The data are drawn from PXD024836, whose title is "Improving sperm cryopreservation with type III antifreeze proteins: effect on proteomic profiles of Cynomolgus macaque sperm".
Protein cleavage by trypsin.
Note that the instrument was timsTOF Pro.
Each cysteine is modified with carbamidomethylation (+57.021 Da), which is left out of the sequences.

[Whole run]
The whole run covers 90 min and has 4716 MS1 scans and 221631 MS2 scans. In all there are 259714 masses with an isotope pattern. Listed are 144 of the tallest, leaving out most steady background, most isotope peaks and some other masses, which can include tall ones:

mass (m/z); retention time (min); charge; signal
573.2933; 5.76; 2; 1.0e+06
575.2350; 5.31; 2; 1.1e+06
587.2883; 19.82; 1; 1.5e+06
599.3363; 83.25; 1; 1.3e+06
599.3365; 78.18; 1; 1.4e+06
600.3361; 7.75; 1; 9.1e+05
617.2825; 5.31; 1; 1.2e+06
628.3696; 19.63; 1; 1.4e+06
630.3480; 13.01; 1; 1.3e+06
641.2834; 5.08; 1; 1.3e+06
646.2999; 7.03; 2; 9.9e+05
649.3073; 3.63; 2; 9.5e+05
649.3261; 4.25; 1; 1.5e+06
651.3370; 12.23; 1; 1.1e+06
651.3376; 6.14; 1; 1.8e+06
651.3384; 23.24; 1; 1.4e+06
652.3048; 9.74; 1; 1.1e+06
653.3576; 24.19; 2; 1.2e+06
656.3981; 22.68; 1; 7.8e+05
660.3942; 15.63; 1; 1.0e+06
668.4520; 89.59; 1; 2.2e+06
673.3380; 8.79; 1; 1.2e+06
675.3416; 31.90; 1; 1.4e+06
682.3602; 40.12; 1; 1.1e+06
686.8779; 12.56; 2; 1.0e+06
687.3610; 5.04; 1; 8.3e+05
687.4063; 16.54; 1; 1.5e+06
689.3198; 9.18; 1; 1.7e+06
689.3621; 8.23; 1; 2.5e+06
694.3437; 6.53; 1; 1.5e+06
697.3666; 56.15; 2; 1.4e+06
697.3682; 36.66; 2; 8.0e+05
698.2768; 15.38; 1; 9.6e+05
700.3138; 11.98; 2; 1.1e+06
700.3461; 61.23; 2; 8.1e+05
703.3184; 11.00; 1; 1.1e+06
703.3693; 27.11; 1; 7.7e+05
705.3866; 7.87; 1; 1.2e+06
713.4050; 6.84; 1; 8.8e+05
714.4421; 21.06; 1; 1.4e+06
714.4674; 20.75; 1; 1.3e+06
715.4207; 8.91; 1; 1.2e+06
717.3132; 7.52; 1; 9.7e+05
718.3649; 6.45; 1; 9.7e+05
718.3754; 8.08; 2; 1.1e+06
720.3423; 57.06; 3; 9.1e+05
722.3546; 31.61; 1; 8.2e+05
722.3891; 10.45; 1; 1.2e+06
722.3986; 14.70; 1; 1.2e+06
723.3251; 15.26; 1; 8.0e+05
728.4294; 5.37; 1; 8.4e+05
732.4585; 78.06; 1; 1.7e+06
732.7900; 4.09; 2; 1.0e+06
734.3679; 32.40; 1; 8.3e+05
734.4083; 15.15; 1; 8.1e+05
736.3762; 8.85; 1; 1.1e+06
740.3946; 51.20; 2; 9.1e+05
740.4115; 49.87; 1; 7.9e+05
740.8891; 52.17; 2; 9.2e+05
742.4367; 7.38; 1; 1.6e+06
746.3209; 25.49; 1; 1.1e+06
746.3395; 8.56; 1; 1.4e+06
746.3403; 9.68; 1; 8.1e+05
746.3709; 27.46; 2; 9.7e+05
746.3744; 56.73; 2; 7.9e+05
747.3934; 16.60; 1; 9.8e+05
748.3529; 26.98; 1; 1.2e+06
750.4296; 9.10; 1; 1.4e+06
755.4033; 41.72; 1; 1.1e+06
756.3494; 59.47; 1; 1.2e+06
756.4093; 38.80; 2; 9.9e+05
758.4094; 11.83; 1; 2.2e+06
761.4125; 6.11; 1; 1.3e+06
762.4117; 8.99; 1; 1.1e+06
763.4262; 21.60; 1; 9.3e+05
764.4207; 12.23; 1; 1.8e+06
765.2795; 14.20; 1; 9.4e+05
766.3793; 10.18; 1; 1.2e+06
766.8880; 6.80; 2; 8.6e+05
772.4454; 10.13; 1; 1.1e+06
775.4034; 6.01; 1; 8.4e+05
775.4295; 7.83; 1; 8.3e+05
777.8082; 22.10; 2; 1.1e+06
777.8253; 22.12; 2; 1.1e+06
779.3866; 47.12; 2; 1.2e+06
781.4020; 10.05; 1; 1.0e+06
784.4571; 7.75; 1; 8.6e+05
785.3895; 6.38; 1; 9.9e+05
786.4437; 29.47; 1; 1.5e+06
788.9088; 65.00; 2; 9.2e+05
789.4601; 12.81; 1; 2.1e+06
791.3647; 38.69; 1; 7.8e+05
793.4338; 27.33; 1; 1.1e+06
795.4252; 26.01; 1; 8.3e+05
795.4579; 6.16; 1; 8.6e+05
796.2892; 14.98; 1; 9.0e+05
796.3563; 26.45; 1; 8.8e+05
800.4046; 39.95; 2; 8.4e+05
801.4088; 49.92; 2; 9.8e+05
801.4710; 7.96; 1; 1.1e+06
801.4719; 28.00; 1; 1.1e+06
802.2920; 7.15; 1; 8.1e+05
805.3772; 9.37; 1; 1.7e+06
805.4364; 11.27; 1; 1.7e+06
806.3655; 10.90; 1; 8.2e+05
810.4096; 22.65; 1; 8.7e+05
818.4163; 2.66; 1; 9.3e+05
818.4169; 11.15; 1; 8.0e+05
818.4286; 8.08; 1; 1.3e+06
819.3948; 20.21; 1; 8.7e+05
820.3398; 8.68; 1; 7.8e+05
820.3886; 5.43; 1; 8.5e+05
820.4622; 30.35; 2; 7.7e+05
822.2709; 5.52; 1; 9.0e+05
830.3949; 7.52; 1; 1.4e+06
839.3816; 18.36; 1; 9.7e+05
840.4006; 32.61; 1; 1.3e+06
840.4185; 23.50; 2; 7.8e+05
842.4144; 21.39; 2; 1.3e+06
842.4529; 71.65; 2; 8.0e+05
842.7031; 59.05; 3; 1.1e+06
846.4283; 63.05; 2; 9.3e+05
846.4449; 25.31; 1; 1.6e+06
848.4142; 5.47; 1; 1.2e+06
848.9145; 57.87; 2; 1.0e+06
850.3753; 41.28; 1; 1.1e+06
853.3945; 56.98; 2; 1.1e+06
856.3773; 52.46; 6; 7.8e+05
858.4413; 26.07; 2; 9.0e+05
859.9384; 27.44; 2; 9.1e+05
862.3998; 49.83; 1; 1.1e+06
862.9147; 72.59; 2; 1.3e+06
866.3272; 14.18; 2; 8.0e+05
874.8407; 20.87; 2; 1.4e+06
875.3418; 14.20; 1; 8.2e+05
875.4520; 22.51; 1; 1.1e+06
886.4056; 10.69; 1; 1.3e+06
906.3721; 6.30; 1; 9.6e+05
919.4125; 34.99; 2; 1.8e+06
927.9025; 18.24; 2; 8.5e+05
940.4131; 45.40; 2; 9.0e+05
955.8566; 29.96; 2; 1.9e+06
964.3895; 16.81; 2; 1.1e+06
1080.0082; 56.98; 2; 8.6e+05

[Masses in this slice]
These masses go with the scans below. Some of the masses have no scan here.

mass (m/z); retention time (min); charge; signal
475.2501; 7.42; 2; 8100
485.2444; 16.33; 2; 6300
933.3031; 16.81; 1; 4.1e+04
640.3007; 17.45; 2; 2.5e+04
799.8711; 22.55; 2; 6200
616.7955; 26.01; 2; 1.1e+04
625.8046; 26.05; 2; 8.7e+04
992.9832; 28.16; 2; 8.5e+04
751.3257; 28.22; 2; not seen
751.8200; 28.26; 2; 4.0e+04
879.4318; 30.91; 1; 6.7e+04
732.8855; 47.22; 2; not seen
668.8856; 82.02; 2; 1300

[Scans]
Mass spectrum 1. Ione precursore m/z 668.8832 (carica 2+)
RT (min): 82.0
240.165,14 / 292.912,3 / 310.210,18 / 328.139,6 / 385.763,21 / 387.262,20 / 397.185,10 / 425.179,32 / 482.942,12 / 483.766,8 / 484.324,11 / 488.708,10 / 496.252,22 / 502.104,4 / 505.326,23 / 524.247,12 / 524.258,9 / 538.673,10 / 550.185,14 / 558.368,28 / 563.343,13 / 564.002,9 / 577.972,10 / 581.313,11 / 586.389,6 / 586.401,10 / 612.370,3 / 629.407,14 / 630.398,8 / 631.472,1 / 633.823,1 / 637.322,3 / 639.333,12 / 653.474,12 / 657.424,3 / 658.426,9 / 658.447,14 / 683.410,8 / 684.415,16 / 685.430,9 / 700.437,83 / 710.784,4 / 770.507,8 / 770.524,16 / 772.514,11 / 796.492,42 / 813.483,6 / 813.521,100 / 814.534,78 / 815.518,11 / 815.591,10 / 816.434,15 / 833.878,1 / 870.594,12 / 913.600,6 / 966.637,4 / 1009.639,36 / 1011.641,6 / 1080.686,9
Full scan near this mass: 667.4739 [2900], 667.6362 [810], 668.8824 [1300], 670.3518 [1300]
Likeliest peptide: none found

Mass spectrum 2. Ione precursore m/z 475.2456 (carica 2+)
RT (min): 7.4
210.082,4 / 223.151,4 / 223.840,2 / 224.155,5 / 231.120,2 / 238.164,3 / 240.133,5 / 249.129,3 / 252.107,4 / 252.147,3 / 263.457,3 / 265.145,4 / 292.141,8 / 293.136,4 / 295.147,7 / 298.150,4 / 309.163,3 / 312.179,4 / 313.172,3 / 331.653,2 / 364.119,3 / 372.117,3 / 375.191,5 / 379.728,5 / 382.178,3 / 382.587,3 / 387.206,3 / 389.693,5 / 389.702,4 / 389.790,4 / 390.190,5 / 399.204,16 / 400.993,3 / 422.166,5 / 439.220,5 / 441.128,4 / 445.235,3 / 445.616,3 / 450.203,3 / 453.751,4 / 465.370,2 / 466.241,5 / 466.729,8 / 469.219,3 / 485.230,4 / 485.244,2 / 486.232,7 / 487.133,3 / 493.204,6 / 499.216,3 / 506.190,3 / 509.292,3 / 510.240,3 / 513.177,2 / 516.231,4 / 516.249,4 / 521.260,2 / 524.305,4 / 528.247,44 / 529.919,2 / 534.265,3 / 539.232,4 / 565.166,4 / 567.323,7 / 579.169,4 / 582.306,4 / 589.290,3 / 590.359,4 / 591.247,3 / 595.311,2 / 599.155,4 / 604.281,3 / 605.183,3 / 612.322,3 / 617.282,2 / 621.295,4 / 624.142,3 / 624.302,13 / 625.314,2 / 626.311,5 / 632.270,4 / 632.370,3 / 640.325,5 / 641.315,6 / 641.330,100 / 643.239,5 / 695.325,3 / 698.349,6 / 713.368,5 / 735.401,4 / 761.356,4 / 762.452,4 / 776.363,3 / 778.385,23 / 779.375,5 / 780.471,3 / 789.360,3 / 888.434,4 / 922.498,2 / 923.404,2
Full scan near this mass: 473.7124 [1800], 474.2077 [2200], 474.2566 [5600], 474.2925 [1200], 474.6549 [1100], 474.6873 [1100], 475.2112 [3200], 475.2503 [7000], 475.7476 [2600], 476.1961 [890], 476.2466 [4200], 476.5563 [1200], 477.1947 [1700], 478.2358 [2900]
Likeliest peptide: ARPPESHR (confidence 0.95)
Peak assignments: 528.247 is y4+; 399.204 is y3+; 295.147 is y2-NH3+; 466.241 is prec-H2O++; 621.295 is b6-NH3+; 312.179 is y2+; 382.178 is y3-NH3+; 534.265 is b5-NH3+; 510.240 is y4-H2O+; 625.314 is y5+

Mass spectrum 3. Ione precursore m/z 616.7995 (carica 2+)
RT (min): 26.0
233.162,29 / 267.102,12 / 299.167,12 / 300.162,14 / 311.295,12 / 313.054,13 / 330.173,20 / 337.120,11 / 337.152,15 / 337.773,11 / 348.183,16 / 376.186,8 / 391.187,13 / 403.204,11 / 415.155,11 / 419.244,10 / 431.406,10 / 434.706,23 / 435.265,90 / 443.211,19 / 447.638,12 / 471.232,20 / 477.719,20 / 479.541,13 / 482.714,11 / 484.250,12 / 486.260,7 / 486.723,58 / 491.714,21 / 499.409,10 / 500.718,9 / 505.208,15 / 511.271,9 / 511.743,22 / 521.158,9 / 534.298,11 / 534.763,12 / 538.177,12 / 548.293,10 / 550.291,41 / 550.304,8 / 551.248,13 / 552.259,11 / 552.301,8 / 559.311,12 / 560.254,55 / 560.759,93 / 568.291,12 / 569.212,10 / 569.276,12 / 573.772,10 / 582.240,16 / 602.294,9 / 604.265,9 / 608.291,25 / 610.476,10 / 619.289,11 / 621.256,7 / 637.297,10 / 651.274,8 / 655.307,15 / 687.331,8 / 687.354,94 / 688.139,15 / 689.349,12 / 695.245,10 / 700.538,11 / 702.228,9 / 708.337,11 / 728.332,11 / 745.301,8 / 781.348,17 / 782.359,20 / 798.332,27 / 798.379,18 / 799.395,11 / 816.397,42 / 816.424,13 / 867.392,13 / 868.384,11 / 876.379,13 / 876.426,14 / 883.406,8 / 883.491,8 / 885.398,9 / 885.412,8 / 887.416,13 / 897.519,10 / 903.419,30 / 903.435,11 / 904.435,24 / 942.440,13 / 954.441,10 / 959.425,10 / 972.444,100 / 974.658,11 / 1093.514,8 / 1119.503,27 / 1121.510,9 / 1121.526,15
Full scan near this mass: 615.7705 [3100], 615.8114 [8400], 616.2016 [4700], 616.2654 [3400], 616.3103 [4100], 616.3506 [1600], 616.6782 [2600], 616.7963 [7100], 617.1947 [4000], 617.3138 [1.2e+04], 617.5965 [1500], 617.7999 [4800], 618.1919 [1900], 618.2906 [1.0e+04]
Likeliest peptide: IFSS[Dehydrated]EHDIFR (confidence 0.55); else IFSSE[Dehydrated]HDIFR (confidence 0.25); else IFS[Dehydrated]SEHDIFR (confidence 0.10)
Peak assignments, assuming the first: 972.444 is y8+; 687.354 is y5+; 435.265 is y3+; 486.723 is y8++; 560.254 is y9++; 816.397 is y6+; 233.162 is a2+; 1119.503 is y9+; 798.332 is b7+; 608.291 is prec-NH3++; 434.706 is y7-NH3++; 330.173 is b3-H2O+; 477.719 is y8-H2O++; 443.211 is y7++; 798.379 is y6-H2O+; 348.183 is b3+; 867.392 is y7-H2O+; 551.248 is y9-H2O++; 868.384 is y7-NH3+; 954.441 is y8-H2O+; 550.304 is y4+; 885.412 is y7+

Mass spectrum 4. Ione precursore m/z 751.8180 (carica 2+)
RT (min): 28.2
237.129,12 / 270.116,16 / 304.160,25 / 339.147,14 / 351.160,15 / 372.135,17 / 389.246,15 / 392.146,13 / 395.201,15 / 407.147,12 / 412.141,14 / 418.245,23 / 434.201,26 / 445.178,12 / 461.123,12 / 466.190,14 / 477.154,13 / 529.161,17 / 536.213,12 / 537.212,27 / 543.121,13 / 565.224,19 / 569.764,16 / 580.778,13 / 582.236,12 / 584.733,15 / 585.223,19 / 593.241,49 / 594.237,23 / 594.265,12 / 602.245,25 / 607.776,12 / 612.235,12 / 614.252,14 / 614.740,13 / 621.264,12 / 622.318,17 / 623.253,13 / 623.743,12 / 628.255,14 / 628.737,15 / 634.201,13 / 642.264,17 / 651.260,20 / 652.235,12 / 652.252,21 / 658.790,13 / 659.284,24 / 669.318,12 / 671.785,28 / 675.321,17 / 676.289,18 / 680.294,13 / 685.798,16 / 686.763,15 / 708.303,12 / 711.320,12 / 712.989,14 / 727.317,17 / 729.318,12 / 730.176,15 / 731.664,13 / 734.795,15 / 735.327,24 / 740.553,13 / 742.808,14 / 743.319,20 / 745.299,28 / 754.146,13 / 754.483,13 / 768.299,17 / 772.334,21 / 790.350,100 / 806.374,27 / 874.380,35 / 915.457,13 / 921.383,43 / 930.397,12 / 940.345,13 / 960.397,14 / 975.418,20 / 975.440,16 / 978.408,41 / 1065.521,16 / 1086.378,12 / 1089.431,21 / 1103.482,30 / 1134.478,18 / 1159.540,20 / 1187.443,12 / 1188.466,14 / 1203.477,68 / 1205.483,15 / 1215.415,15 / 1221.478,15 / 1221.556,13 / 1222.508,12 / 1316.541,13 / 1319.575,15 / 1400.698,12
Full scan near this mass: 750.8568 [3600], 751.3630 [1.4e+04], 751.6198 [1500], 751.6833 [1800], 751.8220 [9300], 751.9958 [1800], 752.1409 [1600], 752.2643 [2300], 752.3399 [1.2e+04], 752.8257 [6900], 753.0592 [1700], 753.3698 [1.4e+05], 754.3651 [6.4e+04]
Likeliest peptide: DAINQ[Ammonia-loss]GMDEELER (confidence 0.40); else DAIN[Ammonia-loss]QGMDEELER (confidence 0.35)
Peak assignments, assuming the first: 790.350 is y6+; 1203.477 is y10+; 593.241 is y10-H2O++; 921.383 is y7+; 978.408 is y8+; 602.245 is y10++; 304.160 is y2+; 772.334 is y6-H2O+; 1089.431 is y9+; 565.224 is b6-NH3+; 675.321 is y5+; 685.798 is y12-NH3++; 960.397 is y8-H2O+; 742.808 is prec-H2O++; 658.790 is y11++; 1316.541 is y11+; 536.213 is y9-H2O++; 1086.378 is b10+; 582.236 is b6+

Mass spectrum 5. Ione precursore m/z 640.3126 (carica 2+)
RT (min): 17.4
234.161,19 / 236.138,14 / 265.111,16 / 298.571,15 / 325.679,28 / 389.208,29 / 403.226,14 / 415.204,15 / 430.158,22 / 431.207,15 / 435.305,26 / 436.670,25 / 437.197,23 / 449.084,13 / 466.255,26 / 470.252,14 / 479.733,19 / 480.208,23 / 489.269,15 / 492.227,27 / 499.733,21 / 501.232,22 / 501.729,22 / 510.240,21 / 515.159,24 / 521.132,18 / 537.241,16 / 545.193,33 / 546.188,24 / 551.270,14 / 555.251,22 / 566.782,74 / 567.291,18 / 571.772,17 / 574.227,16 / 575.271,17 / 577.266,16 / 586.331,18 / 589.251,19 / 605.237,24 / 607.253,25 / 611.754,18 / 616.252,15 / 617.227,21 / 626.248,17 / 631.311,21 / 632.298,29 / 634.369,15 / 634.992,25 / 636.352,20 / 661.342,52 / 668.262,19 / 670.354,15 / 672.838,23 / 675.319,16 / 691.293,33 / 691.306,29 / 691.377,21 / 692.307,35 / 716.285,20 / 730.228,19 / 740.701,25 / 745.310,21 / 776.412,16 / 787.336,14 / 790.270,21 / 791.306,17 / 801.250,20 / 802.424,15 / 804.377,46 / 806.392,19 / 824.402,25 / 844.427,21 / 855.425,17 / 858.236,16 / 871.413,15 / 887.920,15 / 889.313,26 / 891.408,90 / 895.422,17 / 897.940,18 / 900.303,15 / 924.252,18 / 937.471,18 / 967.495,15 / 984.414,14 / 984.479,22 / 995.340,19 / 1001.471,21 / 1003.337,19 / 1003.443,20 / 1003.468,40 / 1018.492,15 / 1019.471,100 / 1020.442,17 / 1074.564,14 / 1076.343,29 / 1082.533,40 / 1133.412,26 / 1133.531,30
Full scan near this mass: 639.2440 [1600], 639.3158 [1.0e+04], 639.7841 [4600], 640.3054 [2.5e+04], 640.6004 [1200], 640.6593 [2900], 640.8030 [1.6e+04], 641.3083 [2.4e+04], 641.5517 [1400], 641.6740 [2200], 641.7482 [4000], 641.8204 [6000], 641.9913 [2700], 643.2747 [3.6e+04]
Likeliest peptide: FLQSLHEYDK (confidence 0.99)
Peak assignments: 1019.471 is y8+; 891.408 is y7+; 566.782 is y9++; 804.377 is y6+; 545.193 is int(HEYD); 1133.531 is b9+; 691.306 is y5+; 389.208 is b3+; 437.197 is y7-H2O++; 501.729 is y8-NH3++; 501.232 is b8-NH3++; 510.240 is y8++; 631.311 is prec-H2O++; 1001.471 is b8-NH3+; 855.425 is b7+; 1018.492 is b8+

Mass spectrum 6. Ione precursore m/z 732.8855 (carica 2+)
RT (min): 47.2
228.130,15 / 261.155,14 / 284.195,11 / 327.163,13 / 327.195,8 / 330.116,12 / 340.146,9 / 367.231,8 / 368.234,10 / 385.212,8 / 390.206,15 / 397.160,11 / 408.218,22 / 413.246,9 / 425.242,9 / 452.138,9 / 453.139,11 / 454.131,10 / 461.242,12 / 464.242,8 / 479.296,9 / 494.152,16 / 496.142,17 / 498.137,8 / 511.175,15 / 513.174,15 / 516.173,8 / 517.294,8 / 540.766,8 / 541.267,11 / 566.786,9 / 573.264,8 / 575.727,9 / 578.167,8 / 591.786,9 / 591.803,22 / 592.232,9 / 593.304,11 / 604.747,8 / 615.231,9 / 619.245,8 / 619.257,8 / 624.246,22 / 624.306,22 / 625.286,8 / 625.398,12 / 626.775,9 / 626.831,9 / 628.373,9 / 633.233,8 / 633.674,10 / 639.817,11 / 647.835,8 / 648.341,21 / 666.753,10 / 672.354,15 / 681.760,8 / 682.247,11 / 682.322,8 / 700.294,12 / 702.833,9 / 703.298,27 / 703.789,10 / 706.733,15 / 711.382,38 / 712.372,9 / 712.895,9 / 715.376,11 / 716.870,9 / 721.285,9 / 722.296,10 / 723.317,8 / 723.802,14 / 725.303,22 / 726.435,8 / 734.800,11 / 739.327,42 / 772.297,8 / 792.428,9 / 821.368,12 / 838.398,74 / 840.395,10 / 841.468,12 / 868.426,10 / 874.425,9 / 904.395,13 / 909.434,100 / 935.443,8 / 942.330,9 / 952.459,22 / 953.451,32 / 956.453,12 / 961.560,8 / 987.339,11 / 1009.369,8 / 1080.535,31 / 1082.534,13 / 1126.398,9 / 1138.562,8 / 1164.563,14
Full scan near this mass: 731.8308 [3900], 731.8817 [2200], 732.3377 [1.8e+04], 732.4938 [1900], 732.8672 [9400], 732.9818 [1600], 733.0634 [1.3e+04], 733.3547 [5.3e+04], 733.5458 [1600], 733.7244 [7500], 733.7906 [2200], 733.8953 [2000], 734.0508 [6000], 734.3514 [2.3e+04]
Likeliest peptide: GIITK[Carbamyl]AVDYATNR (confidence 0.90)
Peak assignments: 909.434 is y8+; 838.398 is y7+; 739.327 is y6+; 1080.535 is y9+; 624.306 is y5+; 390.206 is y3+; 1164.563 is y10-NH3+; 841.468 is b8+; 461.242 is y4+; 821.368 is y7-NH3+; 284.195 is b3+; 367.231 is b4-H2O+; 540.766 is y9++; 647.835 is y11++

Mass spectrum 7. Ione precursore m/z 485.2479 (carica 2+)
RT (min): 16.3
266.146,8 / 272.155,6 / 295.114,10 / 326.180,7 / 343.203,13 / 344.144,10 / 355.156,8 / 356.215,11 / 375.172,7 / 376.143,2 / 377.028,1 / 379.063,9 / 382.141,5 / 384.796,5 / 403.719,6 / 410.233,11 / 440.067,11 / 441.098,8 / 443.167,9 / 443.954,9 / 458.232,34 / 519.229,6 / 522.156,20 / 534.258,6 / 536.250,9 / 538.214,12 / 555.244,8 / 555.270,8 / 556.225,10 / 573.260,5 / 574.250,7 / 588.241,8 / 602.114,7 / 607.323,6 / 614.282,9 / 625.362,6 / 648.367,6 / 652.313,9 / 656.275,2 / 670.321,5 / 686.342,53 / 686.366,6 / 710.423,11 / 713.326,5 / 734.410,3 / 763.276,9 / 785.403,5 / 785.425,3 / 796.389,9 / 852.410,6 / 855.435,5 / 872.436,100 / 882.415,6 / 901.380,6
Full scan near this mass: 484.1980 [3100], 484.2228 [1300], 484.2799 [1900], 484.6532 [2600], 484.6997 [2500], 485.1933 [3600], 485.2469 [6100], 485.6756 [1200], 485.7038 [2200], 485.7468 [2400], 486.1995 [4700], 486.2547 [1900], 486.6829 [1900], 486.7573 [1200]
Likeliest peptide: PSVLDDAPR (confidence 0.99)
Peak assignments: 872.436 is y8+; 686.342 is y6+; 458.232 is y4+; 343.203 is y3+; 344.144 is int(LDD); 556.225 is y5-NH3+; 555.244 is y5-H2O+; 266.146 is b3-H2O+; 326.180 is y3-NH3+; 573.260 is y5+; 855.435 is y8-NH3+; 785.425 is y7+

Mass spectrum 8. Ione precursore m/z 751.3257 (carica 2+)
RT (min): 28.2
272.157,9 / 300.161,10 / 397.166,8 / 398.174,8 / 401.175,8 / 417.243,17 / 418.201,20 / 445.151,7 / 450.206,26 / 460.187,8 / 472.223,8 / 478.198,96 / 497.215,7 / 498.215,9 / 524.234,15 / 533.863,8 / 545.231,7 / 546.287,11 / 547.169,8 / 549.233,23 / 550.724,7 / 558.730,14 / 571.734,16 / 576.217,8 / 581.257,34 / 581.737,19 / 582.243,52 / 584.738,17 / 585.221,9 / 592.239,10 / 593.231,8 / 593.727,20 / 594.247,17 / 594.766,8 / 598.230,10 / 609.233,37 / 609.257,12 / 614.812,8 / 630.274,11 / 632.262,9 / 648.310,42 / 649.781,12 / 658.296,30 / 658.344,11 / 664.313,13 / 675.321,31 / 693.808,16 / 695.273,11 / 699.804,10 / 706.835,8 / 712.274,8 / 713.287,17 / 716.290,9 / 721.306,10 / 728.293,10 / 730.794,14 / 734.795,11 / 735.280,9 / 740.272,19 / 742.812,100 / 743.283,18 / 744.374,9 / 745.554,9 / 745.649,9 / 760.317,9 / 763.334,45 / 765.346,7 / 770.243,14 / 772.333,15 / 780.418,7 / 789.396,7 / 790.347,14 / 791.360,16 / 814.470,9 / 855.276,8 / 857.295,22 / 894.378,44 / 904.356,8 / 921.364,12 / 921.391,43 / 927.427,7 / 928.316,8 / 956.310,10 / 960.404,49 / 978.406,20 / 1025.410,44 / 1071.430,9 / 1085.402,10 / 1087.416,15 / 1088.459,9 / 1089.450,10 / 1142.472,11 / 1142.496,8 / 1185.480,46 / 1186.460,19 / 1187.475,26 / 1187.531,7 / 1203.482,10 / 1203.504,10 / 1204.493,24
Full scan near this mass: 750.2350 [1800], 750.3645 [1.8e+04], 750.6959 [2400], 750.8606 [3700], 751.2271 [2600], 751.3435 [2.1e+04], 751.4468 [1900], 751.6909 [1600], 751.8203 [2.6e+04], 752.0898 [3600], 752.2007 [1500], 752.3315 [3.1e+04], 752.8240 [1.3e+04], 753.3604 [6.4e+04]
Likeliest peptide: no reliable match

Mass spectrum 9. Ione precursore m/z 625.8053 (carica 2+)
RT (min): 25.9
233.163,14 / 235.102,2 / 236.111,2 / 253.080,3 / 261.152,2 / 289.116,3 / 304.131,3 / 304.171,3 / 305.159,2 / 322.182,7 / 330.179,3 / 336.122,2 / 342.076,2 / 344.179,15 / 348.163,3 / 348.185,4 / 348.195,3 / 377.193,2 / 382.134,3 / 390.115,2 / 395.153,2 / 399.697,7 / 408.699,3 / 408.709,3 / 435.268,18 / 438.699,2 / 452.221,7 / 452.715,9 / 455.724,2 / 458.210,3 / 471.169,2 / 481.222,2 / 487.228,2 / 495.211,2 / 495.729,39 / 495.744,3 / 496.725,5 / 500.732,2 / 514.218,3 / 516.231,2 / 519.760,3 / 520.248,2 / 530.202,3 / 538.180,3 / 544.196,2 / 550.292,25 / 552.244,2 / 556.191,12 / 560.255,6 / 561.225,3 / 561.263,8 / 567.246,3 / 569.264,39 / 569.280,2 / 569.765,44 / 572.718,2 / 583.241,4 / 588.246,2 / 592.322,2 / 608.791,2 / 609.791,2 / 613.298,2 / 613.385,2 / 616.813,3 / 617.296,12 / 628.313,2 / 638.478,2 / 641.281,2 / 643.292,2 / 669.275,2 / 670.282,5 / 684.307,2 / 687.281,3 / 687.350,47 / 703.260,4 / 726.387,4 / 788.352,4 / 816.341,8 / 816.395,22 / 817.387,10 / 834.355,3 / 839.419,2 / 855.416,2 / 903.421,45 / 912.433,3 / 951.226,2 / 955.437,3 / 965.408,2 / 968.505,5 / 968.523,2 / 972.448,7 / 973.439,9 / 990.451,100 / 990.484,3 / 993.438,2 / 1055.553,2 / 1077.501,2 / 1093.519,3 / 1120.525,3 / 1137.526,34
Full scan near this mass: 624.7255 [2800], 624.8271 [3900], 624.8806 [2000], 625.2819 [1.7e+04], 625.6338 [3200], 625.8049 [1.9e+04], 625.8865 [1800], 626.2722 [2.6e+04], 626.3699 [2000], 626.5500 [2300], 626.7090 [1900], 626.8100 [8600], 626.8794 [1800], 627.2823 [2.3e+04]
Likeliest peptide: IFSSEHDIFR (confidence 0.99)
Peak assignments: 990.451 is y8+; 687.350 is y5+; 903.421 is y7+; 569.765 is y9++ M+1; 569.264 is y9++; 495.729 is y8++; 1137.526 is y9+; 550.292 is y4+; 816.395 is y6+; 435.268 is y3+; 344.179 is y5++; 233.163 is a2+; 617.296 is prec-NH3++; 973.439 is y8-NH3+; 816.341 is b7+; 322.182 is y2+; 399.697 is y6-H2O++; 972.448 is y8-H2O+; 452.221 is y7++; 560.255 is y9-H2O++; 788.352 is a7+; 348.185 is b3+; 382.134 is int(EHD); 330.179 is b3-H2O+; 408.699 is y6++; 495.211 is int(EHDI); 261.152 is b2+; 305.159 is y2-NH3+

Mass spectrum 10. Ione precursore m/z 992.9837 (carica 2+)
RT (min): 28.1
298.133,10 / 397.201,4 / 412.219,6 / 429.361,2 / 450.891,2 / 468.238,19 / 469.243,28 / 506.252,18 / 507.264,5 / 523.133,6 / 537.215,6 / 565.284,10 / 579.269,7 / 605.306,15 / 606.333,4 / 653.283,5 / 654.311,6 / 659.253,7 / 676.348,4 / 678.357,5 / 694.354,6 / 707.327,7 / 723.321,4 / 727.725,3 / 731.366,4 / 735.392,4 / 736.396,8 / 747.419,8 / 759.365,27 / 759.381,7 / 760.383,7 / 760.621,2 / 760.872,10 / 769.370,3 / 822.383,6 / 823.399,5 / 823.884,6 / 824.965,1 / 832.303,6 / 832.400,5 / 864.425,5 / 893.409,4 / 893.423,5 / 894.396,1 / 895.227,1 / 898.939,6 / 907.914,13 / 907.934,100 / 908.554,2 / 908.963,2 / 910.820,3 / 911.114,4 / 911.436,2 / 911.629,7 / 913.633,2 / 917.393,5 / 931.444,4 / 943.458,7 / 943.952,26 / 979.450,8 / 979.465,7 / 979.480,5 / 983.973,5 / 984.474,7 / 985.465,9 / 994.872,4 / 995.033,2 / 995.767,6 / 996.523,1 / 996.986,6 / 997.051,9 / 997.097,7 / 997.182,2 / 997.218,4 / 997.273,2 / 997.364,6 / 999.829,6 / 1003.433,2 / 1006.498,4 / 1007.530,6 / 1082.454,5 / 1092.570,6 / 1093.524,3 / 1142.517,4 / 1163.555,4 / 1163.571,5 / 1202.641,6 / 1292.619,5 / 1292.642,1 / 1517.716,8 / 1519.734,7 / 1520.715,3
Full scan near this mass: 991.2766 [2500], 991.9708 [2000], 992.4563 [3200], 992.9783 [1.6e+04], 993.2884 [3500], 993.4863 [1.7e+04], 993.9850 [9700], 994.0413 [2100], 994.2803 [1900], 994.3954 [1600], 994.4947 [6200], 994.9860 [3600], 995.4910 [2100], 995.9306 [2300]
Likeliest peptide: VAPAEPQEALDSTAVGGSASK (confidence 0.99)
Peak assignments: 907.934 is y19++; 468.238 is b5+; 506.252 is y6+; 605.306 is y7+; 565.284 is b6+; 1517.716 is y16+; 943.458 is y20++; 979.465 is y11+; 984.474 is prec-NH3++; 1519.734 is b16-NH3+; 760.383 is y9-NH3+; 759.381 is y16++; 898.939 is y19-H2O++; 823.884 is y17++; 822.383 is b8+; 1092.570 is y12+; 1163.571 is y13+; 864.425 is y10+; 1292.619 is b13-NH3+; 983.973 is prec-H2O++; 893.423 is b9+; 676.348 is y8+; 1006.498 is b10+; 1292.642 is y14+

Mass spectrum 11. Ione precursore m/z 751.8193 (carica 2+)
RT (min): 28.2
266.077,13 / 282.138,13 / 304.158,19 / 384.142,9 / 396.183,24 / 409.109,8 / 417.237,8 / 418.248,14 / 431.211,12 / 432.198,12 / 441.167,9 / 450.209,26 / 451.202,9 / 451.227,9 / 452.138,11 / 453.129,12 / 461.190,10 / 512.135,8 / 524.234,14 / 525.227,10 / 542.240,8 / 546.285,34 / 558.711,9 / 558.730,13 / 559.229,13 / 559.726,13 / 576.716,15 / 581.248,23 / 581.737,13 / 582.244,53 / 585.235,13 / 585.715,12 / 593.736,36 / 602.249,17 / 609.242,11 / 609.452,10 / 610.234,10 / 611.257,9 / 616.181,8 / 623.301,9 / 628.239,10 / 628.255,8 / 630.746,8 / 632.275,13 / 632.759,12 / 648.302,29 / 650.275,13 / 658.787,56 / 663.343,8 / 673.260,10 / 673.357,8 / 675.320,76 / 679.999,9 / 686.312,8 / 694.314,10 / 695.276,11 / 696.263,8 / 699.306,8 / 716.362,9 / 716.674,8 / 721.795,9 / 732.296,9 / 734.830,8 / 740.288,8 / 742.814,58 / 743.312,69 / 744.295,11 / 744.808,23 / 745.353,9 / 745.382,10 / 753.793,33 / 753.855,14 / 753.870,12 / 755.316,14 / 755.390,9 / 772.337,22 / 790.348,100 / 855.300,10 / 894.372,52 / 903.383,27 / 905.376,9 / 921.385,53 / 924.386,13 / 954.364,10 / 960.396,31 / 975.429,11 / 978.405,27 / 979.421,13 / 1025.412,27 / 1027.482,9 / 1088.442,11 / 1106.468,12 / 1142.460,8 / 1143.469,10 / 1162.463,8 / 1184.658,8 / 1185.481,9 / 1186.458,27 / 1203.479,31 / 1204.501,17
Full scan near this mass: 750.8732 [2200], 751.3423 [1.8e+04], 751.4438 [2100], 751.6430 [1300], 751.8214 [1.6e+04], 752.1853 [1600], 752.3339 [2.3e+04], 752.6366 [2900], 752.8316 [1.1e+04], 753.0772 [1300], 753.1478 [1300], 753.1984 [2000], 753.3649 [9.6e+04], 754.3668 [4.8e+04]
Likeliest peptide: DAIN[Ammonia-loss]QGMDEELER (confidence 0.70)
Peak assignments: 790.348 is y6+; 675.320 is y5+; 743.312 is prec-NH3++; 742.814 is prec-H2O++; 658.787 is y11++; 921.385 is y7+; 582.244 is b6+; 593.736 is y10-NH3++; 546.285 is y4+; 960.396 is y8-H2O+; 1203.479 is y10+; 1186.458 is y10-NH3+; 978.405 is y8+; 903.383 is y7-H2O+; 396.183 is int(IN[Ammonia-loss]QG); 772.337 is y6-H2O+; 304.158 is y2+; 602.249 is y10++; 282.138 is b3-H2O+; 650.275 is y11-NH3++; 1106.468 is y9+; 1088.442 is y9-H2O+; 695.276 is b7-H2O+; 461.190 is y7++; 694.314 is y12++; 525.227 is b5+; 1185.481 is y10-H2O+; 696.263 is b7-NH3+; 417.237 is y3+

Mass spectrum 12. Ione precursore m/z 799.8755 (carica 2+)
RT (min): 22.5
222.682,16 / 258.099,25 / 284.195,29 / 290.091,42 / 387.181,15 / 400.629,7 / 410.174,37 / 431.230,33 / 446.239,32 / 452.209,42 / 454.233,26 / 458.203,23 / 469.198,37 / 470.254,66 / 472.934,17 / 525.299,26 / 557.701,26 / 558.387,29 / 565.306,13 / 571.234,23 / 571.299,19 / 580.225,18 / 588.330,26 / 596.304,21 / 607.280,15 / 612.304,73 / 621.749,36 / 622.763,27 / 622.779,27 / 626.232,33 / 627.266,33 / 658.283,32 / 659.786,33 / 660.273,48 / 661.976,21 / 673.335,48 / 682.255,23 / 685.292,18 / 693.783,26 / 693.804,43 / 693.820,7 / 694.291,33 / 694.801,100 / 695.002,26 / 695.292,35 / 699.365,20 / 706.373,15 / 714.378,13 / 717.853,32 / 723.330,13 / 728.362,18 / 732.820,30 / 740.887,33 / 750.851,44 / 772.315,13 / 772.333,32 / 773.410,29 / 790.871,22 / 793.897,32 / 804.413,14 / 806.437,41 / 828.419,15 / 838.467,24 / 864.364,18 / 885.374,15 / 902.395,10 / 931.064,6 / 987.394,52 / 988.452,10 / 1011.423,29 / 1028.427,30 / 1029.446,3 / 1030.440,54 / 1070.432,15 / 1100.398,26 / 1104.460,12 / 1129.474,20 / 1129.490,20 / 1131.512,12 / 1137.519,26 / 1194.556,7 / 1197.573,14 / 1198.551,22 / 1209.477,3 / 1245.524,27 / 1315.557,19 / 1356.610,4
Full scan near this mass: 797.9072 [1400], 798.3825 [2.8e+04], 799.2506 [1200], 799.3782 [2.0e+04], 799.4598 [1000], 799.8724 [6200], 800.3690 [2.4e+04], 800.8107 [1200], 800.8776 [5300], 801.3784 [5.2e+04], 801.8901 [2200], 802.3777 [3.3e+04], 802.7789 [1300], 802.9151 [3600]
Likeliest peptide: VLAADTQQCGDGVHK (confidence 0.99)
Peak assignments: 612.304 is y6+; 470.254 is b5+; 693.804 is y13++; 658.283 is y12++; 772.333 is y7+; 1028.427 is y9+; 1011.423 is y9-NH3+; 284.195 is b3+; 622.763 is y11++; 790.871 is prec-H2O++; 1129.490 is y10+; 699.365 is b7+; 571.299 is b6+; 1315.557 is y12+; 685.292 is y13-NH3++

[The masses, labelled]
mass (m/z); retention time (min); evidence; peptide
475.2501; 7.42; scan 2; ARPPESHR
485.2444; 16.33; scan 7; PSVLDDAPR
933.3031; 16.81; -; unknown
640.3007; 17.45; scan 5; FLQSLHEYDK
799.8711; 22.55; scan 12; VLAADTQQCGDGVHK
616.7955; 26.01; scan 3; IFSS[Dehydrated]EHDIFR (site uncertain)
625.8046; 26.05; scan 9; IFSSEHDIFR
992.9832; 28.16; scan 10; VAPAEPQEALDSTAVGGSASK
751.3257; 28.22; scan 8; unknown
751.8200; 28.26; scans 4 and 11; DAIN[Ammonia-loss]QGMDEELER (uncertain)
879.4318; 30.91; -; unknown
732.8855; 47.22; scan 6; GIITK[Carbamyl]AVDYATNR
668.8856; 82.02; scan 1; unknown